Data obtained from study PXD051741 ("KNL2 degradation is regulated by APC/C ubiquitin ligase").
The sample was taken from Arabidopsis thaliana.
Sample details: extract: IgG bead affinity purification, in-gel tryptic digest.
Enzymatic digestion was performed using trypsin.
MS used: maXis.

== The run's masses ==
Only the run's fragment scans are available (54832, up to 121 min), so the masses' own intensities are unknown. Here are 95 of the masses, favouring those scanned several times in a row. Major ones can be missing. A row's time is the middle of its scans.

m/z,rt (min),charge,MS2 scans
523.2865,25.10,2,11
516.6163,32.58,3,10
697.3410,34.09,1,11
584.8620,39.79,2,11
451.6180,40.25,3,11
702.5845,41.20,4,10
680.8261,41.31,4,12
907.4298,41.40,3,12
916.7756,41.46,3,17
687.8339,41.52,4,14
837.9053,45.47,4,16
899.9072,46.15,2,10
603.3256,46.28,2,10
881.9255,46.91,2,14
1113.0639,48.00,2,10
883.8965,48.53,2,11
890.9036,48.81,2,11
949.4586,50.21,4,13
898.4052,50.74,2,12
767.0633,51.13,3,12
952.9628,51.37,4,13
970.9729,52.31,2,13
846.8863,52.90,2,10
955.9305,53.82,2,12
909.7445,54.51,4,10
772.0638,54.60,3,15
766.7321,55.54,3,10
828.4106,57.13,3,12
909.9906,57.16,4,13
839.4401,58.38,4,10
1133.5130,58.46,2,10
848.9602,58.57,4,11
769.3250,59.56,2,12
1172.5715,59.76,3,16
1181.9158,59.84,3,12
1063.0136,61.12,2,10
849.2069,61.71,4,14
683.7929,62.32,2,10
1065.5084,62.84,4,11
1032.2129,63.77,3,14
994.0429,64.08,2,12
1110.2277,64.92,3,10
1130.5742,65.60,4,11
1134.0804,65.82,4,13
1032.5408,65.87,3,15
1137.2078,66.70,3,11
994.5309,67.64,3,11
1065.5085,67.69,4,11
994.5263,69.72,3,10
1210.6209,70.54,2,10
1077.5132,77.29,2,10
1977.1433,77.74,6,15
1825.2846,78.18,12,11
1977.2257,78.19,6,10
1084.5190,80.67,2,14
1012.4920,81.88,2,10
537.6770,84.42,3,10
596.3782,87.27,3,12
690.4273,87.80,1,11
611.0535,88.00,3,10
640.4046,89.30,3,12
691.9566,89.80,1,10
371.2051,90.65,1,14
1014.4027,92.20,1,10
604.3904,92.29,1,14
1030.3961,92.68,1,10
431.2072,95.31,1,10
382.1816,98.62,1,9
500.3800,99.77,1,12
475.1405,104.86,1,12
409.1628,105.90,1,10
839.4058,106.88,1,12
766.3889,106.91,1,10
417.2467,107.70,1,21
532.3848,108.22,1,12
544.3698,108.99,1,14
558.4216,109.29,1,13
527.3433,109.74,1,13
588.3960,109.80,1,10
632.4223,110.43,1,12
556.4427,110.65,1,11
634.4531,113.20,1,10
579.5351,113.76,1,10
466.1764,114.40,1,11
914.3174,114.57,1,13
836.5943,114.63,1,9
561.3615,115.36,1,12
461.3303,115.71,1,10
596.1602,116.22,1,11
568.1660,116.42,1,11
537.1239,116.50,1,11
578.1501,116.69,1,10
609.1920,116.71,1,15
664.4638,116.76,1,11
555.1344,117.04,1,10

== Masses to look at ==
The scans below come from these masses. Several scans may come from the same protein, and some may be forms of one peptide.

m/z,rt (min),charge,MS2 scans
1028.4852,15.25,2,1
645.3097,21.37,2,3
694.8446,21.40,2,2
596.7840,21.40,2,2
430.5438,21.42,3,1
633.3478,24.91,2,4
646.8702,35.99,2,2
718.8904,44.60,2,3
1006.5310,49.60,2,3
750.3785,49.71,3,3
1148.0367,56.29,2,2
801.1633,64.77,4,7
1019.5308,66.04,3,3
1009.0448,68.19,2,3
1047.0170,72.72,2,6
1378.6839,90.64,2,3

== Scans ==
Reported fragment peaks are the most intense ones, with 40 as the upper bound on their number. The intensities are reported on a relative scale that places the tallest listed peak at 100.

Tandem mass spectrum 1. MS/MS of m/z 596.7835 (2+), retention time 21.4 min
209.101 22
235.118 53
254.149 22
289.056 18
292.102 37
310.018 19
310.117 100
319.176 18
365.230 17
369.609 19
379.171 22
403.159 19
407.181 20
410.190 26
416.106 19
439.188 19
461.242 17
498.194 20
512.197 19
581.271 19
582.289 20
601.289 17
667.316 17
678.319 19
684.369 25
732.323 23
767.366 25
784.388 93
Match: GDHVWHTANR
Probability correct: 45%
Other candidates: another sequence or form [55%]
Protein: Protein MODIFIER OF SNC1 1 (MOS1, Q9SB63), if the peptide is right
Matched peaks:
209.101 22 n/a
235.118 53 n/a
254.149 22 n/a
289.056 18 n/a
292.102 37 b3-H2O
310.018 19 n/a
310.117 100 b3
319.176 18 n/a
365.230 17 n/a
369.609 19 n/a
379.171 22 n/a
403.159 19 n/a
407.181 20 n/a
410.190 26 n/a
416.106 19 n/a
439.188 19 n/a
461.242 17 y4
498.194 20 n/a
512.197 19 n/a
581.271 19 y5-NH3
582.289 20 n/a
601.289 17 n/a
667.316 17 n/a
678.319 19 n/a
684.369 25 n/a
732.323 23 b6
767.366 25 y6-NH3
784.388 93 y6

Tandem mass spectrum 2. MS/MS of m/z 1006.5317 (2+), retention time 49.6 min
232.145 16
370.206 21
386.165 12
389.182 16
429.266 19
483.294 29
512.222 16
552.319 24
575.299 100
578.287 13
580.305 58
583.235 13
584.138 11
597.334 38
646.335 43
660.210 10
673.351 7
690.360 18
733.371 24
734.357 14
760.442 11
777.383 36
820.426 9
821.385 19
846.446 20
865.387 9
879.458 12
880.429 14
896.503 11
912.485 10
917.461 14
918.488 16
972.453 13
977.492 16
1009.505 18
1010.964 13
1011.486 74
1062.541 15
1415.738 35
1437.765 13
Match: AAILNNPSSLNALSAPM(ox)VGR
Probability correct: 90%
Protein: Small ribosomal subunit protein mS47 (At4g31810, Q8RXN4)
Matched peaks:
232.145 16 y2
370.206 21 n/a
386.165 12 n/a
389.182 16 n/a
429.266 19 n/a
483.294 29 b5
512.222 16 n/a
552.319 24 n/a
575.299 100 y5
578.287 13 n/a
580.305 58 b6-NH3
583.235 13 n/a
584.138 11 n/a
597.334 38 b6
646.335 43 y6
660.210 10 n/a
673.351 7 n/a
690.360 18 n/a
733.371 24 y7
734.357 14 n/a
760.442 11 n/a
777.383 36 n/a
820.426 9 n/a
821.385 19 n/a
846.446 20 y8
865.387 9 n/a
879.458 12 n/a
880.429 14 n/a
896.503 11 n/a
912.485 10 n/a
917.461 14 n/a
918.488 16 n/a
972.453 13 n/a
977.492 16 n/a
1009.505 18 n/a
1010.964 13 n/a
1011.486 74 n/a
1062.541 15 n/a
1415.738 35 y14
1437.765 13 b15

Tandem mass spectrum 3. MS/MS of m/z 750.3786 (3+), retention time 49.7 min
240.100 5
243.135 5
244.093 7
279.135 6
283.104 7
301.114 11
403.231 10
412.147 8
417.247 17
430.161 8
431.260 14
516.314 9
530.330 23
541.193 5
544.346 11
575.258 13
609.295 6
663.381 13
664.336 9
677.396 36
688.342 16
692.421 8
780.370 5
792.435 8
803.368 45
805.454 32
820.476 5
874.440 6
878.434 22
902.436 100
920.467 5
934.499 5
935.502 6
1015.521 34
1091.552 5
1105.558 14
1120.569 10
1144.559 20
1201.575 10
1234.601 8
Match: MLDNMVVLLENGDVDVTMLK
Probability correct: 40%
Other candidates: another sequence or form [60%]
Matched peaks:
240.100 5 n/a
243.135 5 n/a
244.093 7 n/a
279.135 6 n/a
283.104 7 n/a
301.114 11 n/a
403.231 10 y7 2+
412.147 8 n/a
417.247 17 n/a
430.161 8 n/a
431.260 14 n/a
516.314 9 n/a
530.330 23 n/a
541.193 5 n/a
544.346 11 n/a
575.258 13 n/a
609.295 6 n/a
663.381 13 n/a
664.336 9 n/a
677.396 36 n/a
688.342 16 n/a
692.421 8 n/a
780.370 5 n/a
792.435 8 n/a
803.368 45 b7
805.454 32 y7
820.476 5 n/a
874.440 6 n/a
878.434 22 n/a
902.436 100 n/a
920.467 5 y8
934.499 5 n/a
935.502 6 n/a
1015.521 34 n/a
1091.552 5 y10
1105.558 14 n/a
1120.569 10 n/a
1144.559 20 n/a
1201.575 10 n/a
1234.601 8 n/a

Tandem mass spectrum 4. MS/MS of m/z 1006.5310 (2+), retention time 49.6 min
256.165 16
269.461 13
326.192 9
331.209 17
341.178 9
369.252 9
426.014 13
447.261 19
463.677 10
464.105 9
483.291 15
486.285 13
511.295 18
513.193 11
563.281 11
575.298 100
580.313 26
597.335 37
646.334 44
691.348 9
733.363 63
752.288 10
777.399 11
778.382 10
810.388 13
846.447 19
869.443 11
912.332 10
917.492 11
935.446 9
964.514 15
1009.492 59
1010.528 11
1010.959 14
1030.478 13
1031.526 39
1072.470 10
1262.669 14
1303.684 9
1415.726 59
Same precursor as scan 2 and at about the same time. The peaks in common include scan 2's b5, b6, y5, y6, y7, y8 and y14.
Match: AAILNNPSSLNALSAPM(ox)VGR
Probability correct: 99%
Protein: Small ribosomal subunit protein mS47 (At4g31810, Q8RXN4)
Matched peaks:
256.165 16 b3
269.461 13 n/a
326.192 9 n/a
331.209 17 y3
341.178 9 n/a
369.252 9 b4
426.014 13 n/a
447.261 19 n/a
463.677 10 n/a
464.105 9 n/a
483.291 15 b5
486.285 13 n/a
511.295 18 y5-CH4SO
513.193 11 n/a
563.281 11 n/a
575.298 100 y5
580.313 26 b6-NH3
597.335 37 b6
646.334 44 y6
691.348 9 n/a
733.363 63 y7
752.288 10 n/a
777.399 11 n/a
778.382 10 n/a
810.388 13 n/a
846.447 19 y8
869.443 11 n/a
912.332 10 n/a
917.492 11 y9
935.446 9 n/a
964.514 15 b10-NH3
1009.492 59 n/a
1010.528 11 n/a
1010.959 14 n/a
1030.478 13 n/a
1031.526 39 y10
1072.470 10 n/a
1262.669 14 b13-NH3
1303.684 9 n/a
1415.726 59 y14

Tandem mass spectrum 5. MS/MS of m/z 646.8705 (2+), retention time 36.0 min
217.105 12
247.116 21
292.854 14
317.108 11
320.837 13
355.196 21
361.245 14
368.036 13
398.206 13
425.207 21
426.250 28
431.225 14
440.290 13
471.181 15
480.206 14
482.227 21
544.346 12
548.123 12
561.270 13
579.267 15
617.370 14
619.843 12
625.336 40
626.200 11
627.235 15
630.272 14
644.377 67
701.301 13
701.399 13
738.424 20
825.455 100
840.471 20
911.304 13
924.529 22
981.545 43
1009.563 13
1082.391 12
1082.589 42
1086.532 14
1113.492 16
Match: IPTGVSIAQPGPR
Probability correct: 99%
Protein: hypothetical protein (AXX17_At2g42290, A0A178W0N5)
Matched peaks:
217.105 12 n/a
247.116 21 n/a
292.854 14 n/a
317.108 11 n/a
320.837 13 n/a
355.196 21 int. PTGV
361.245 14 n/a
368.036 13 n/a
398.206 13 n/a
425.207 21 n/a
426.250 28 y4
431.225 14 n/a
440.290 13 n/a
471.181 15 n/a
480.206 14 n/a
482.227 21 n/a
544.346 12 n/a
548.123 12 n/a
561.270 13 n/a
579.267 15 n/a
617.370 14 n/a
619.843 12 n/a
625.336 40 y6
626.200 11 n/a
627.235 15 n/a
630.272 14 n/a
644.377 67 n/a
701.301 13 n/a
701.399 13 n/a
738.424 20 y7
825.455 100 y8
840.471 20 n/a
911.304 13 n/a
924.529 22 y9
981.545 43 y10
1009.563 13 n/a
1082.391 12 n/a
1082.589 42 y11
1086.532 14 n/a
1113.492 16 n/a

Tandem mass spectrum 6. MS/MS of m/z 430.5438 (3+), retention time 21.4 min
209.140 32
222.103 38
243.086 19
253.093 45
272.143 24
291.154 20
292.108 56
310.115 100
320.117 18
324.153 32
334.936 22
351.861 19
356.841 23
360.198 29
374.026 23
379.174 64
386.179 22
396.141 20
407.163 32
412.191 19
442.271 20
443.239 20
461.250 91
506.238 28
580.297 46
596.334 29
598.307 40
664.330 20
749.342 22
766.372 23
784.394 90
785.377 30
Match: PGDHVWHTANR
Probability correct: 99%
Protein: Protein MODIFIER OF SNC1 1 (MOS1, Q9SB63)
Matched peaks:
209.140 32 n/a
222.103 38 n/a
243.086 19 n/a
253.093 45 n/a
272.143 24 n/a
291.154 20 n/a
292.108 56 n/a
310.115 100 int. GDH
320.117 18 n/a
324.153 32 n/a
334.936 22 n/a
351.861 19 n/a
356.841 23 n/a
360.198 29 y3
374.026 23 n/a
379.174 64 a4
386.179 22 n/a
396.141 20 n/a
407.163 32 b4
412.191 19 n/a
442.271 20 n/a
443.239 20 y4-H2O
461.250 91 y4
506.238 28 b5
580.297 46 y5-H2O
596.334 29 n/a
598.307 40 y5
664.330 20 n/a
749.342 22 n/a
766.372 23 y6-H2O
784.394 90 y6
785.377 30 n/a

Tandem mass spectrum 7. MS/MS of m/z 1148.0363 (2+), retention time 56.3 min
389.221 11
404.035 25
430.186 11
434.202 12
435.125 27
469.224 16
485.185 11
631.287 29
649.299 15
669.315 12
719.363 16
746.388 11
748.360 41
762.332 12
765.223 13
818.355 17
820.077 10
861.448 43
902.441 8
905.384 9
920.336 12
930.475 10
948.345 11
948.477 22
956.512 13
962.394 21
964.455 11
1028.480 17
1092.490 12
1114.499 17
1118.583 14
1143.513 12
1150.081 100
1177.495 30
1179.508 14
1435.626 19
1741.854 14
Match: TAGGFSGAVISGLSQGSGEYFM(ox)R
Probability correct: 90%
Protein: Eukaryotic aspartyl protease family protein (F15G16.210, Q9M356)
Matched peaks:
389.221 11 n/a
404.035 25 n/a
430.186 11 n/a
434.202 12 b5
435.125 27 n/a
469.224 16 y3
485.185 11 n/a
631.287 29 b8-H2O
649.299 15 b8
669.315 12 n/a
719.363 16 n/a
746.388 11 n/a
748.360 41 b9
762.332 12 n/a
765.223 13 n/a
818.355 17 y6
820.077 10 n/a
861.448 43 b10
902.441 8 n/a
905.384 9 y7
920.336 12 n/a
930.475 10 b11-H2O
948.345 11 n/a
948.477 22 b11
956.512 13 n/a
962.394 21 y8
964.455 11 n/a
1028.480 17 n/a
1092.490 12 n/a
1114.499 17 n/a
1118.583 14 b13
1143.513 12 n/a
1150.081 100 n/a
1177.495 30 y10
1179.508 14 n/a
1435.626 19 n/a
1741.854 14 n/a

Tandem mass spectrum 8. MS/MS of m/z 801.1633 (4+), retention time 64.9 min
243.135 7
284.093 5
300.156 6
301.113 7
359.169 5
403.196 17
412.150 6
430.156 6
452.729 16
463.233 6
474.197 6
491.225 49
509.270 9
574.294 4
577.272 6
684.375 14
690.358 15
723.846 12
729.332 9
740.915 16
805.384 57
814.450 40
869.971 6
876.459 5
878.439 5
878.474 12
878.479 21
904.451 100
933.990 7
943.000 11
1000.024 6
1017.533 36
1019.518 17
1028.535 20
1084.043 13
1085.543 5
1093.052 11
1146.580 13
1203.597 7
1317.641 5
Match: unidentified

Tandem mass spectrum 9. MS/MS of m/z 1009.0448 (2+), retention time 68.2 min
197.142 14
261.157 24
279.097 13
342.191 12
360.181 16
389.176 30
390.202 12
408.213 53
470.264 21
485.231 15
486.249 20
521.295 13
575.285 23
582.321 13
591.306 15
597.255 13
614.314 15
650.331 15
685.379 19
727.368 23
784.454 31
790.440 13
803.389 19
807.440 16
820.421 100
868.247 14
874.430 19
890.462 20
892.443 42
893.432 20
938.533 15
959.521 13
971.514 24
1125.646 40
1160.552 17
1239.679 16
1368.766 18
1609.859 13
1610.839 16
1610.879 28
Match: VELQSKVDLLNQEIEFL
Probability correct: 99%
Protein: Keratin, type II cytoskeletal 2 epidermal (KRT2, P35908, Homo sapiens) (or a close relative), a common contaminant
Matched peaks:
197.142 14 n/a
261.157 24 y2-H2O
279.097 13 n/a
342.191 12 n/a
360.181 16 n/a
389.176 30 n/a
390.202 12 y3-H2O
408.213 53 y3
470.264 21 b4
485.231 15 int. LNQE
486.249 20 n/a
521.295 13 y4
575.285 23 n/a
582.321 13 n/a
591.306 15 n/a
597.255 13 n/a
614.314 15 n/a
650.331 15 y5
685.379 19 b6
727.368 23 n/a
784.454 31 b7
790.440 13 n/a
803.389 19 n/a
807.440 16 n/a
820.421 100 n/a
868.247 14 n/a
874.430 19 y7-H2O
890.462 20 n/a
892.443 42 y7
893.432 20 n/a
938.533 15 n/a
959.521 13 y16 2+
971.514 24 n/a
1125.646 40 b10
1160.552 17 n/a
1239.679 16 b11
1368.766 18 n/a
1609.859 13 b14
1610.839 16 n/a
1610.879 28 n/a

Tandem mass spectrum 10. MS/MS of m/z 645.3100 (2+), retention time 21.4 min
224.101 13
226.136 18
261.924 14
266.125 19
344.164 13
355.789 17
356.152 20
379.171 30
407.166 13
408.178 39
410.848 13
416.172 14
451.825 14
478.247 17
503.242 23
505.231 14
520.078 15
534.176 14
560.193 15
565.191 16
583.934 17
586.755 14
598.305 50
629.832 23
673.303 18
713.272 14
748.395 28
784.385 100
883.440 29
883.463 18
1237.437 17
The same neutral mass as scan 6, in a different charge state and at about the same time. Shared peaks include scan 6's b4, y5 and y6.
Match: PGDHVWHTANR
Probability correct: 80%
Other candidates: another sequence or form [20%]
Protein: Protein MODIFIER OF SNC1 1 (MOS1, Q9SB63), if the peptide is right
Matched peaks:
224.101 13 n/a
226.136 18 n/a
261.924 14 n/a
266.125 19 n/a
344.164 13 n/a
355.789 17 n/a
356.152 20 n/a
379.171 30 a4
407.166 13 b4
408.178 39 n/a
410.848 13 n/a
416.172 14 n/a
451.825 14 n/a
478.247 17 n/a
503.242 23 n/a
505.231 14 n/a
520.078 15 n/a
534.176 14 n/a
560.193 15 n/a
565.191 16 n/a
583.934 17 n/a
586.755 14 n/a
598.305 50 y5
629.832 23 n/a
673.303 18 n/a
713.272 14 n/a
748.395 28 n/a
784.385 100 y6
883.440 29 n/a
883.463 18 y7
1237.437 17 n/a

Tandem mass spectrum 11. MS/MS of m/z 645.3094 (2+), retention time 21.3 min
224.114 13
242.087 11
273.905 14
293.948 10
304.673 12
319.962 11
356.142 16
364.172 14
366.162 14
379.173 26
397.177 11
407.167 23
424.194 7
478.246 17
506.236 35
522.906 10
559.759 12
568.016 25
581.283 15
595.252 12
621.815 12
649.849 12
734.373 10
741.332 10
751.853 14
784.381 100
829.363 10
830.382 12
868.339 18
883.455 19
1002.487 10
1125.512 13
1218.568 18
Same neutral mass as scan 6, at another charge and at about the same time. Recurring here: scan 6's b4, b5 and y6.
Match: PGDHVWHTANR
Probability correct: 55%
Other candidates: another sequence or form [45%]
Protein: Protein MODIFIER OF SNC1 1 (MOS1, Q9SB63), if the peptide is right
Matched peaks:
224.114 13 n/a
242.087 11 n/a
273.905 14 n/a
293.948 10 n/a
304.673 12 n/a
319.962 11 n/a
356.142 16 n/a
364.172 14 n/a
366.162 14 n/a
379.173 26 a4
397.177 11 n/a
407.167 23 b4
424.194 7 int. HTAN
478.246 17 n/a
506.236 35 b5
522.906 10 n/a
559.759 12 y9-NH3 2+
568.016 25 n/a
581.283 15 y5-NH3
595.252 12 n/a
621.815 12 n/a
649.849 12 n/a
734.373 10 n/a
741.332 10 n/a
751.853 14 n/a
784.381 100 y6
829.363 10 b7
830.382 12 n/a
868.339 18 n/a
883.455 19 y7
1002.487 10 n/a
1125.512 13 n/a
1218.568 18 n/a

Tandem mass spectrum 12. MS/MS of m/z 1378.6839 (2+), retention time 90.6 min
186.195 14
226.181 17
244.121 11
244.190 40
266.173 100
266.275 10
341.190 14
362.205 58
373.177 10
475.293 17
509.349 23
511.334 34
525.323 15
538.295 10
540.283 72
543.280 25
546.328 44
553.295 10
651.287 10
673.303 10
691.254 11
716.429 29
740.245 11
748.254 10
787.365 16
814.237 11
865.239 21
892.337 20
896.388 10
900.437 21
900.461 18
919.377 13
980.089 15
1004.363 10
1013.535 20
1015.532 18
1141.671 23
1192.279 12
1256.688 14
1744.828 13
Match: (ac)-ASLNPFDLLGDDAEDPSQLAVALSQK
Probability correct: 90%
Protein: RGG repeats nuclear RNA binding protein C (RGGC, Q9LVT8)
Matched peaks:
186.195 14 n/a
226.181 17 n/a
244.121 11 n/a
244.190 40 n/a
266.173 100 n/a
266.275 10 n/a
341.190 14 n/a
362.205 58 y3
373.177 10 n/a
475.293 17 y4
509.349 23 n/a
511.334 34 n/a
525.323 15 n/a
538.295 10 n/a
540.283 72 n/a
543.280 25 n/a
546.328 44 y5
553.295 10 n/a
651.287 10 n/a
673.303 10 n/a
691.254 11 n/a
716.429 29 y7
740.245 11 n/a
748.254 10 n/a
787.365 16 b7
814.237 11 n/a
865.239 21 n/a
892.337 20 n/a
896.388 10 n/a
900.437 21 n/a
900.461 18 n/a
919.377 13 n/a
980.089 15 n/a
1004.363 10 n/a
1013.535 20 b9
1015.532 18 n/a
1141.671 23 y11
1192.279 12 n/a
1256.688 14 y12
1744.828 13 n/a

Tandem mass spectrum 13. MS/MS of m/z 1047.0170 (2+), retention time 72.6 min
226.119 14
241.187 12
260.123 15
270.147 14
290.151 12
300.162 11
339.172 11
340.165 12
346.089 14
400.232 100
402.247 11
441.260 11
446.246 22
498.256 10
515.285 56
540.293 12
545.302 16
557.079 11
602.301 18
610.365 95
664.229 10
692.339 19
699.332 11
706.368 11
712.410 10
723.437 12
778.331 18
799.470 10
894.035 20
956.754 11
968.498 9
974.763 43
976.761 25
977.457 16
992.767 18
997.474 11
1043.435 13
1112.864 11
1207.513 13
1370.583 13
Match: (+26)-IYELM(ox)DAVDDYIPIPQR
Probability correct: 40%
Other candidates: another sequence or form [60%]
Protein: Elongation factor Tu, chloroplastic (TUFA, P17745), if the peptide is right
Matched peaks:
226.119 14 n/a
241.187 12 n/a
260.123 15 n/a
270.147 14 n/a
290.151 12 n/a
300.162 11 n/a
339.172 11 n/a
340.165 12 n/a
346.089 14 n/a
400.232 100 y3
402.247 11 n/a
441.260 11 n/a
446.246 22 n/a
498.256 10 n/a
515.285 56 n/a
540.293 12 n/a
545.302 16 b4
557.079 11 n/a
602.301 18 n/a
610.365 95 y5
664.229 10 n/a
692.339 19 b5
699.332 11 n/a
706.368 11 n/a
712.410 10 n/a
723.437 12 y6
778.331 18 n/a
799.470 10 n/a
894.035 20 n/a
956.754 11 n/a
968.498 9 n/a
974.763 43 n/a
976.761 25 n/a
977.457 16 b8
992.767 18 n/a
997.474 11 n/a
1043.435 13 n/a
1112.864 11 n/a
1207.513 13 b10
1370.583 13 b11

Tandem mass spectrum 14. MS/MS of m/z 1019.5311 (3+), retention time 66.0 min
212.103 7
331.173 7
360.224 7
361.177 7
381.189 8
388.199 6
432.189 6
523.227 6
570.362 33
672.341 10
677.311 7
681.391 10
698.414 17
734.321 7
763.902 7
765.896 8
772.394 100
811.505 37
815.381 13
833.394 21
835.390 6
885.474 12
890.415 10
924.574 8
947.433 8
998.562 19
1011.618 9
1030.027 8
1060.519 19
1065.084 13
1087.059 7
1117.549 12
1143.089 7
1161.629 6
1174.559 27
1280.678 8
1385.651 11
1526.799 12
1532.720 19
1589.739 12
Match: VPTVVFHFGGGEVSLPASNYLIPVNTEGR
Probability correct: 60%
Other candidates: another sequence or form [40%]
Protein: Eukaryotic aspartyl protease family protein (F15G16.210, Q9M356), if the peptide is right
Matched peaks:
212.103 7 n/a
331.173 7 n/a
360.224 7 n/a
361.177 7 y3
381.189 8 n/a
388.199 6 n/a
432.189 6 n/a
523.227 6 n/a
570.362 33 n/a
672.341 10 n/a
677.311 7 n/a
681.391 10 n/a
698.414 17 n/a
734.321 7 n/a
763.902 7 b15 2+
765.896 8 y14 2+
772.394 100 y7
811.505 37 n/a
815.381 13 n/a
833.394 21 n/a
835.390 6 n/a
885.474 12 y8
890.415 10 n/a
924.574 8 n/a
947.433 8 n/a
998.562 19 y9
1011.618 9 n/a
1030.027 8 b20 2+
1060.519 19 n/a
1065.084 13 n/a
1087.059 7 n/a
1117.549 12 n/a
1143.089 7 b22 2+
1161.629 6 y10
1174.559 27 n/a
1280.678 8 n/a
1385.651 11 n/a
1526.799 12 b15
1532.720 19 n/a
1589.739 12 n/a

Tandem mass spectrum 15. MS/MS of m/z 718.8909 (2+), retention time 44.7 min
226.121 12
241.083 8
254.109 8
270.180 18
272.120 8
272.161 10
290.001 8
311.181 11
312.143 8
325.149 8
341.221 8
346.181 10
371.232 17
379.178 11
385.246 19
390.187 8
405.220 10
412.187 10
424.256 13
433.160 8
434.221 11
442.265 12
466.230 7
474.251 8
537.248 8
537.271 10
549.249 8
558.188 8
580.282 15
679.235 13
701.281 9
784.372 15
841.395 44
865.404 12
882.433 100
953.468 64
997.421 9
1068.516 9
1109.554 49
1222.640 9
Match: ITIGVAPTFSSTSR
Probability correct: 90%
Protein: Protein WVD2-like 2 (WDL2, Q9ASW8)
Matched peaks:
226.121 12 n/a
241.083 8 n/a
254.109 8 n/a
270.180 18 int. IGV
272.120 8 n/a
272.161 10 int. TIG
290.001 8 n/a
311.181 11 n/a
312.143 8 n/a
325.149 8 n/a
341.221 8 int. IGVA
346.181 10 n/a
371.232 17 int. TIGV
379.178 11 n/a
385.246 19 b4
390.187 8 n/a
405.220 10 n/a
412.187 10 n/a
424.256 13 n/a
433.160 8 n/a
434.221 11 n/a
442.265 12 n/a
466.230 7 n/a
474.251 8 n/a
537.248 8 n/a
537.271 10 y5
549.249 8 n/a
558.188 8 n/a
580.282 15 n/a
679.235 13 n/a
701.281 9 n/a
784.372 15 n/a
841.395 44 n/a
865.404 12 y8-NH3
882.433 100 y8
953.468 64 y9
997.421 9 n/a
1068.516 9 n/a
1109.554 49 y11
1222.640 9 y12

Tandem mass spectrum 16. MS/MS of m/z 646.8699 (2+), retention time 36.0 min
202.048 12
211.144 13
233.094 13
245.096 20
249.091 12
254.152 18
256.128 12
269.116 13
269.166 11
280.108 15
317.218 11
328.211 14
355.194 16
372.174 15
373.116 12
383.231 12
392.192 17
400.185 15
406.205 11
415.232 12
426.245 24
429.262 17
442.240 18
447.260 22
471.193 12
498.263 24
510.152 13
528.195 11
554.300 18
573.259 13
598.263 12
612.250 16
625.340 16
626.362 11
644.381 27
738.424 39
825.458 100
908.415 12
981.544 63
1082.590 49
Same precursor as scan 5 and at about the same time. Recurring here: that scan's y4, y6, y7, y8, y10 and y11.
Match: IPTGVSIAQPGPR
Probability correct: 99%
Protein: hypothetical protein (AXX17_At2g42290, A0A178W0N5)
Matched peaks:
202.048 12 n/a
211.144 13 b2
233.094 13 n/a
245.096 20 n/a
249.091 12 n/a
254.152 18 n/a
256.128 12 int. PTG
269.116 13 n/a
269.166 11 n/a
280.108 15 n/a
317.218 11 n/a
328.211 14 n/a
355.194 16 int. PTGV
372.174 15 n/a
373.116 12 n/a
383.231 12 n/a
392.192 17 n/a
400.185 15 n/a
406.205 11 n/a
415.232 12 n/a
426.245 24 y4
429.262 17 n/a
442.240 18 n/a
447.260 22 n/a
471.193 12 n/a
498.263 24 n/a
510.152 13 n/a
528.195 11 n/a
554.300 18 y5
573.259 13 n/a
598.263 12 n/a
612.250 16 n/a
625.340 16 y6
626.362 11 n/a
644.381 27 n/a
738.424 39 y7
825.458 100 y8
908.415 12 n/a
981.544 63 y10
1082.590 49 y11

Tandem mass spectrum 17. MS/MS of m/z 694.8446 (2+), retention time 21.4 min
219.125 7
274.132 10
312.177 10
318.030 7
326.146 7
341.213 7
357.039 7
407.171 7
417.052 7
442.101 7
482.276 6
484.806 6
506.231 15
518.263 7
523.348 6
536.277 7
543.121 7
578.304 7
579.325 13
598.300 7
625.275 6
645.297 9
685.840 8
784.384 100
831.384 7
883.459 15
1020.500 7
Compared with scan 6, the neutral mass is about 99.07 Da heavier. Shared peaks include that scan's y5 and y6. Shifted by that mass: scan 6's b4 to 506.231 (b5 here).
Match: VPGDHVWHTANR
Probability correct: 90%
Protein: Protein MODIFIER OF SNC1 1 (MOS1, Q9SB63)
Matched peaks:
219.125 7 n/a
274.132 10 n/a
312.177 10 n/a
318.030 7 n/a
326.146 7 n/a
341.213 7 n/a
357.039 7 n/a
407.171 7 n/a
417.052 7 n/a
442.101 7 n/a
482.276 6 n/a
484.806 6 n/a
506.231 15 b5
518.263 7 n/a
523.348 6 n/a
536.277 7 n/a
543.121 7 n/a
578.304 7 n/a
579.325 13 n/a
598.300 7 y5
625.275 6 n/a
645.297 9 y11 2+
685.840 8 parent-H2O 2+
784.384 100 y6
831.384 7 n/a
883.459 15 y7
1020.500 7 y8

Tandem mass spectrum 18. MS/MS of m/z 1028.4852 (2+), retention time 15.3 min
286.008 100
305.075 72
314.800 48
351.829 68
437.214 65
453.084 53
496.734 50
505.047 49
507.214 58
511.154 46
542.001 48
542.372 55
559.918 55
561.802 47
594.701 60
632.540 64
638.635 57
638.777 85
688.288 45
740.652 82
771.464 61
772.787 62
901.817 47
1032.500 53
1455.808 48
Match: unassigned

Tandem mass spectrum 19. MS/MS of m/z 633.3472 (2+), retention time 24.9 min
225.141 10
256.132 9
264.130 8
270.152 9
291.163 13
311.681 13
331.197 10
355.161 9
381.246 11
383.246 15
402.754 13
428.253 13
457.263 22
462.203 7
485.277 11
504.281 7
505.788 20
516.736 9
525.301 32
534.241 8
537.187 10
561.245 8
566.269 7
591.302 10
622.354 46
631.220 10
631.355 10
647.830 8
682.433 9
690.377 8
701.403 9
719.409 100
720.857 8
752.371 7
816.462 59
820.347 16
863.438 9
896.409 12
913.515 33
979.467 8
Match: APSPPPPPPPPSK
Probability correct: 99%
Protein: dihydrolipoyllysine-residue succinyltransferase (AXX17_At5g54170, A0A178UHF6)
Matched peaks:
225.141 10 n/a
256.132 9 b3
264.130 8 n/a
270.152 9 n/a
291.163 13 n/a
311.681 13 y6 2+
331.197 10 y3
355.161 9 n/a
381.246 11 n/a
383.246 15 n/a
402.754 13 n/a
428.253 13 y4
457.263 22 y9 2+
462.203 7 n/a
485.277 11 n/a
504.281 7 n/a
505.788 20 y10 2+
516.736 9 n/a
525.301 32 y5
534.241 8 n/a
537.187 10 n/a
561.245 8 n/a
566.269 7 n/a
591.302 10 n/a
622.354 46 y6
631.220 10 n/a
631.355 10 n/a
647.830 8 n/a
682.433 9 n/a
690.377 8 n/a
701.403 9 y7-H2O
719.409 100 y7
720.857 8 n/a
752.371 7 n/a
816.462 59 y8
820.347 16 n/a
863.438 9 n/a
896.409 12 n/a
913.515 33 y9
979.467 8 n/a

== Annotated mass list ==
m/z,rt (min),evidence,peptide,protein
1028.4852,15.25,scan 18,no label,-
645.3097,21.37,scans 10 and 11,PGDHVWHTANR (uncertain),"MOS1, if the peptide is right"
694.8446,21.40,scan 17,VPGDHVWHTANR,MOS1
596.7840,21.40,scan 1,GDHVWHTANR (only a guess),"MOS1, if the peptide is right"
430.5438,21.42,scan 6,PGDHVWHTANR,MOS1
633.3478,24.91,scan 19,APSPPPPPPPPSK,dihydrolipoyllysine-residue succinyltransferase (A0A178UHF6)
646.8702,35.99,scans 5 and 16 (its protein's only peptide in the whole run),IPTGVSIAQPGPR,hypothetical protein (A0A178W0N5) (rests on one peptide)
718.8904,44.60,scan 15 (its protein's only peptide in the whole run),ITIGVAPTFSSTSR,WDL2 (rests on one peptide)
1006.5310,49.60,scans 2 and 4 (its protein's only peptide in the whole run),AAILNNPSSLNALSAPM(ox)VGR,At4g31810 (rests on one peptide)
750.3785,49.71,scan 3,MLDNMVVLLENGDVDVTMLK (only a guess),-
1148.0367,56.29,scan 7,TAGGFSGAVISGLSQGSGEYFM(ox)R,F15G16.210
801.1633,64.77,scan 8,no label,-
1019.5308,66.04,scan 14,VPTVVFHFGGGEVSLPASNYLIPVNTEGR (uncertain),"F15G16.210, if the peptide is right"
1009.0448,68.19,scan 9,VELQSKVDLLNQEIEFL,"KRT2 of Homo sapiens (or a close relative), a contaminant"
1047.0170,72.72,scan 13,(+26)-IYELM(ox)DAVDDYIPIPQR (only a guess),"TUFA, if the peptide is right"
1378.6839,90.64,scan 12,(ac)-ASLNPFDLLGDDAEDPSQLAVALSQK,RGGC

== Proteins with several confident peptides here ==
- Scans 6 and 17: 2 peptides of Protein MODIFIER OF SNC1 1 (MOS1, Q9SB63). These scans cover residues 1226-1237 of its 1412 residues. Scans 1, 10 and 11 may belong here too.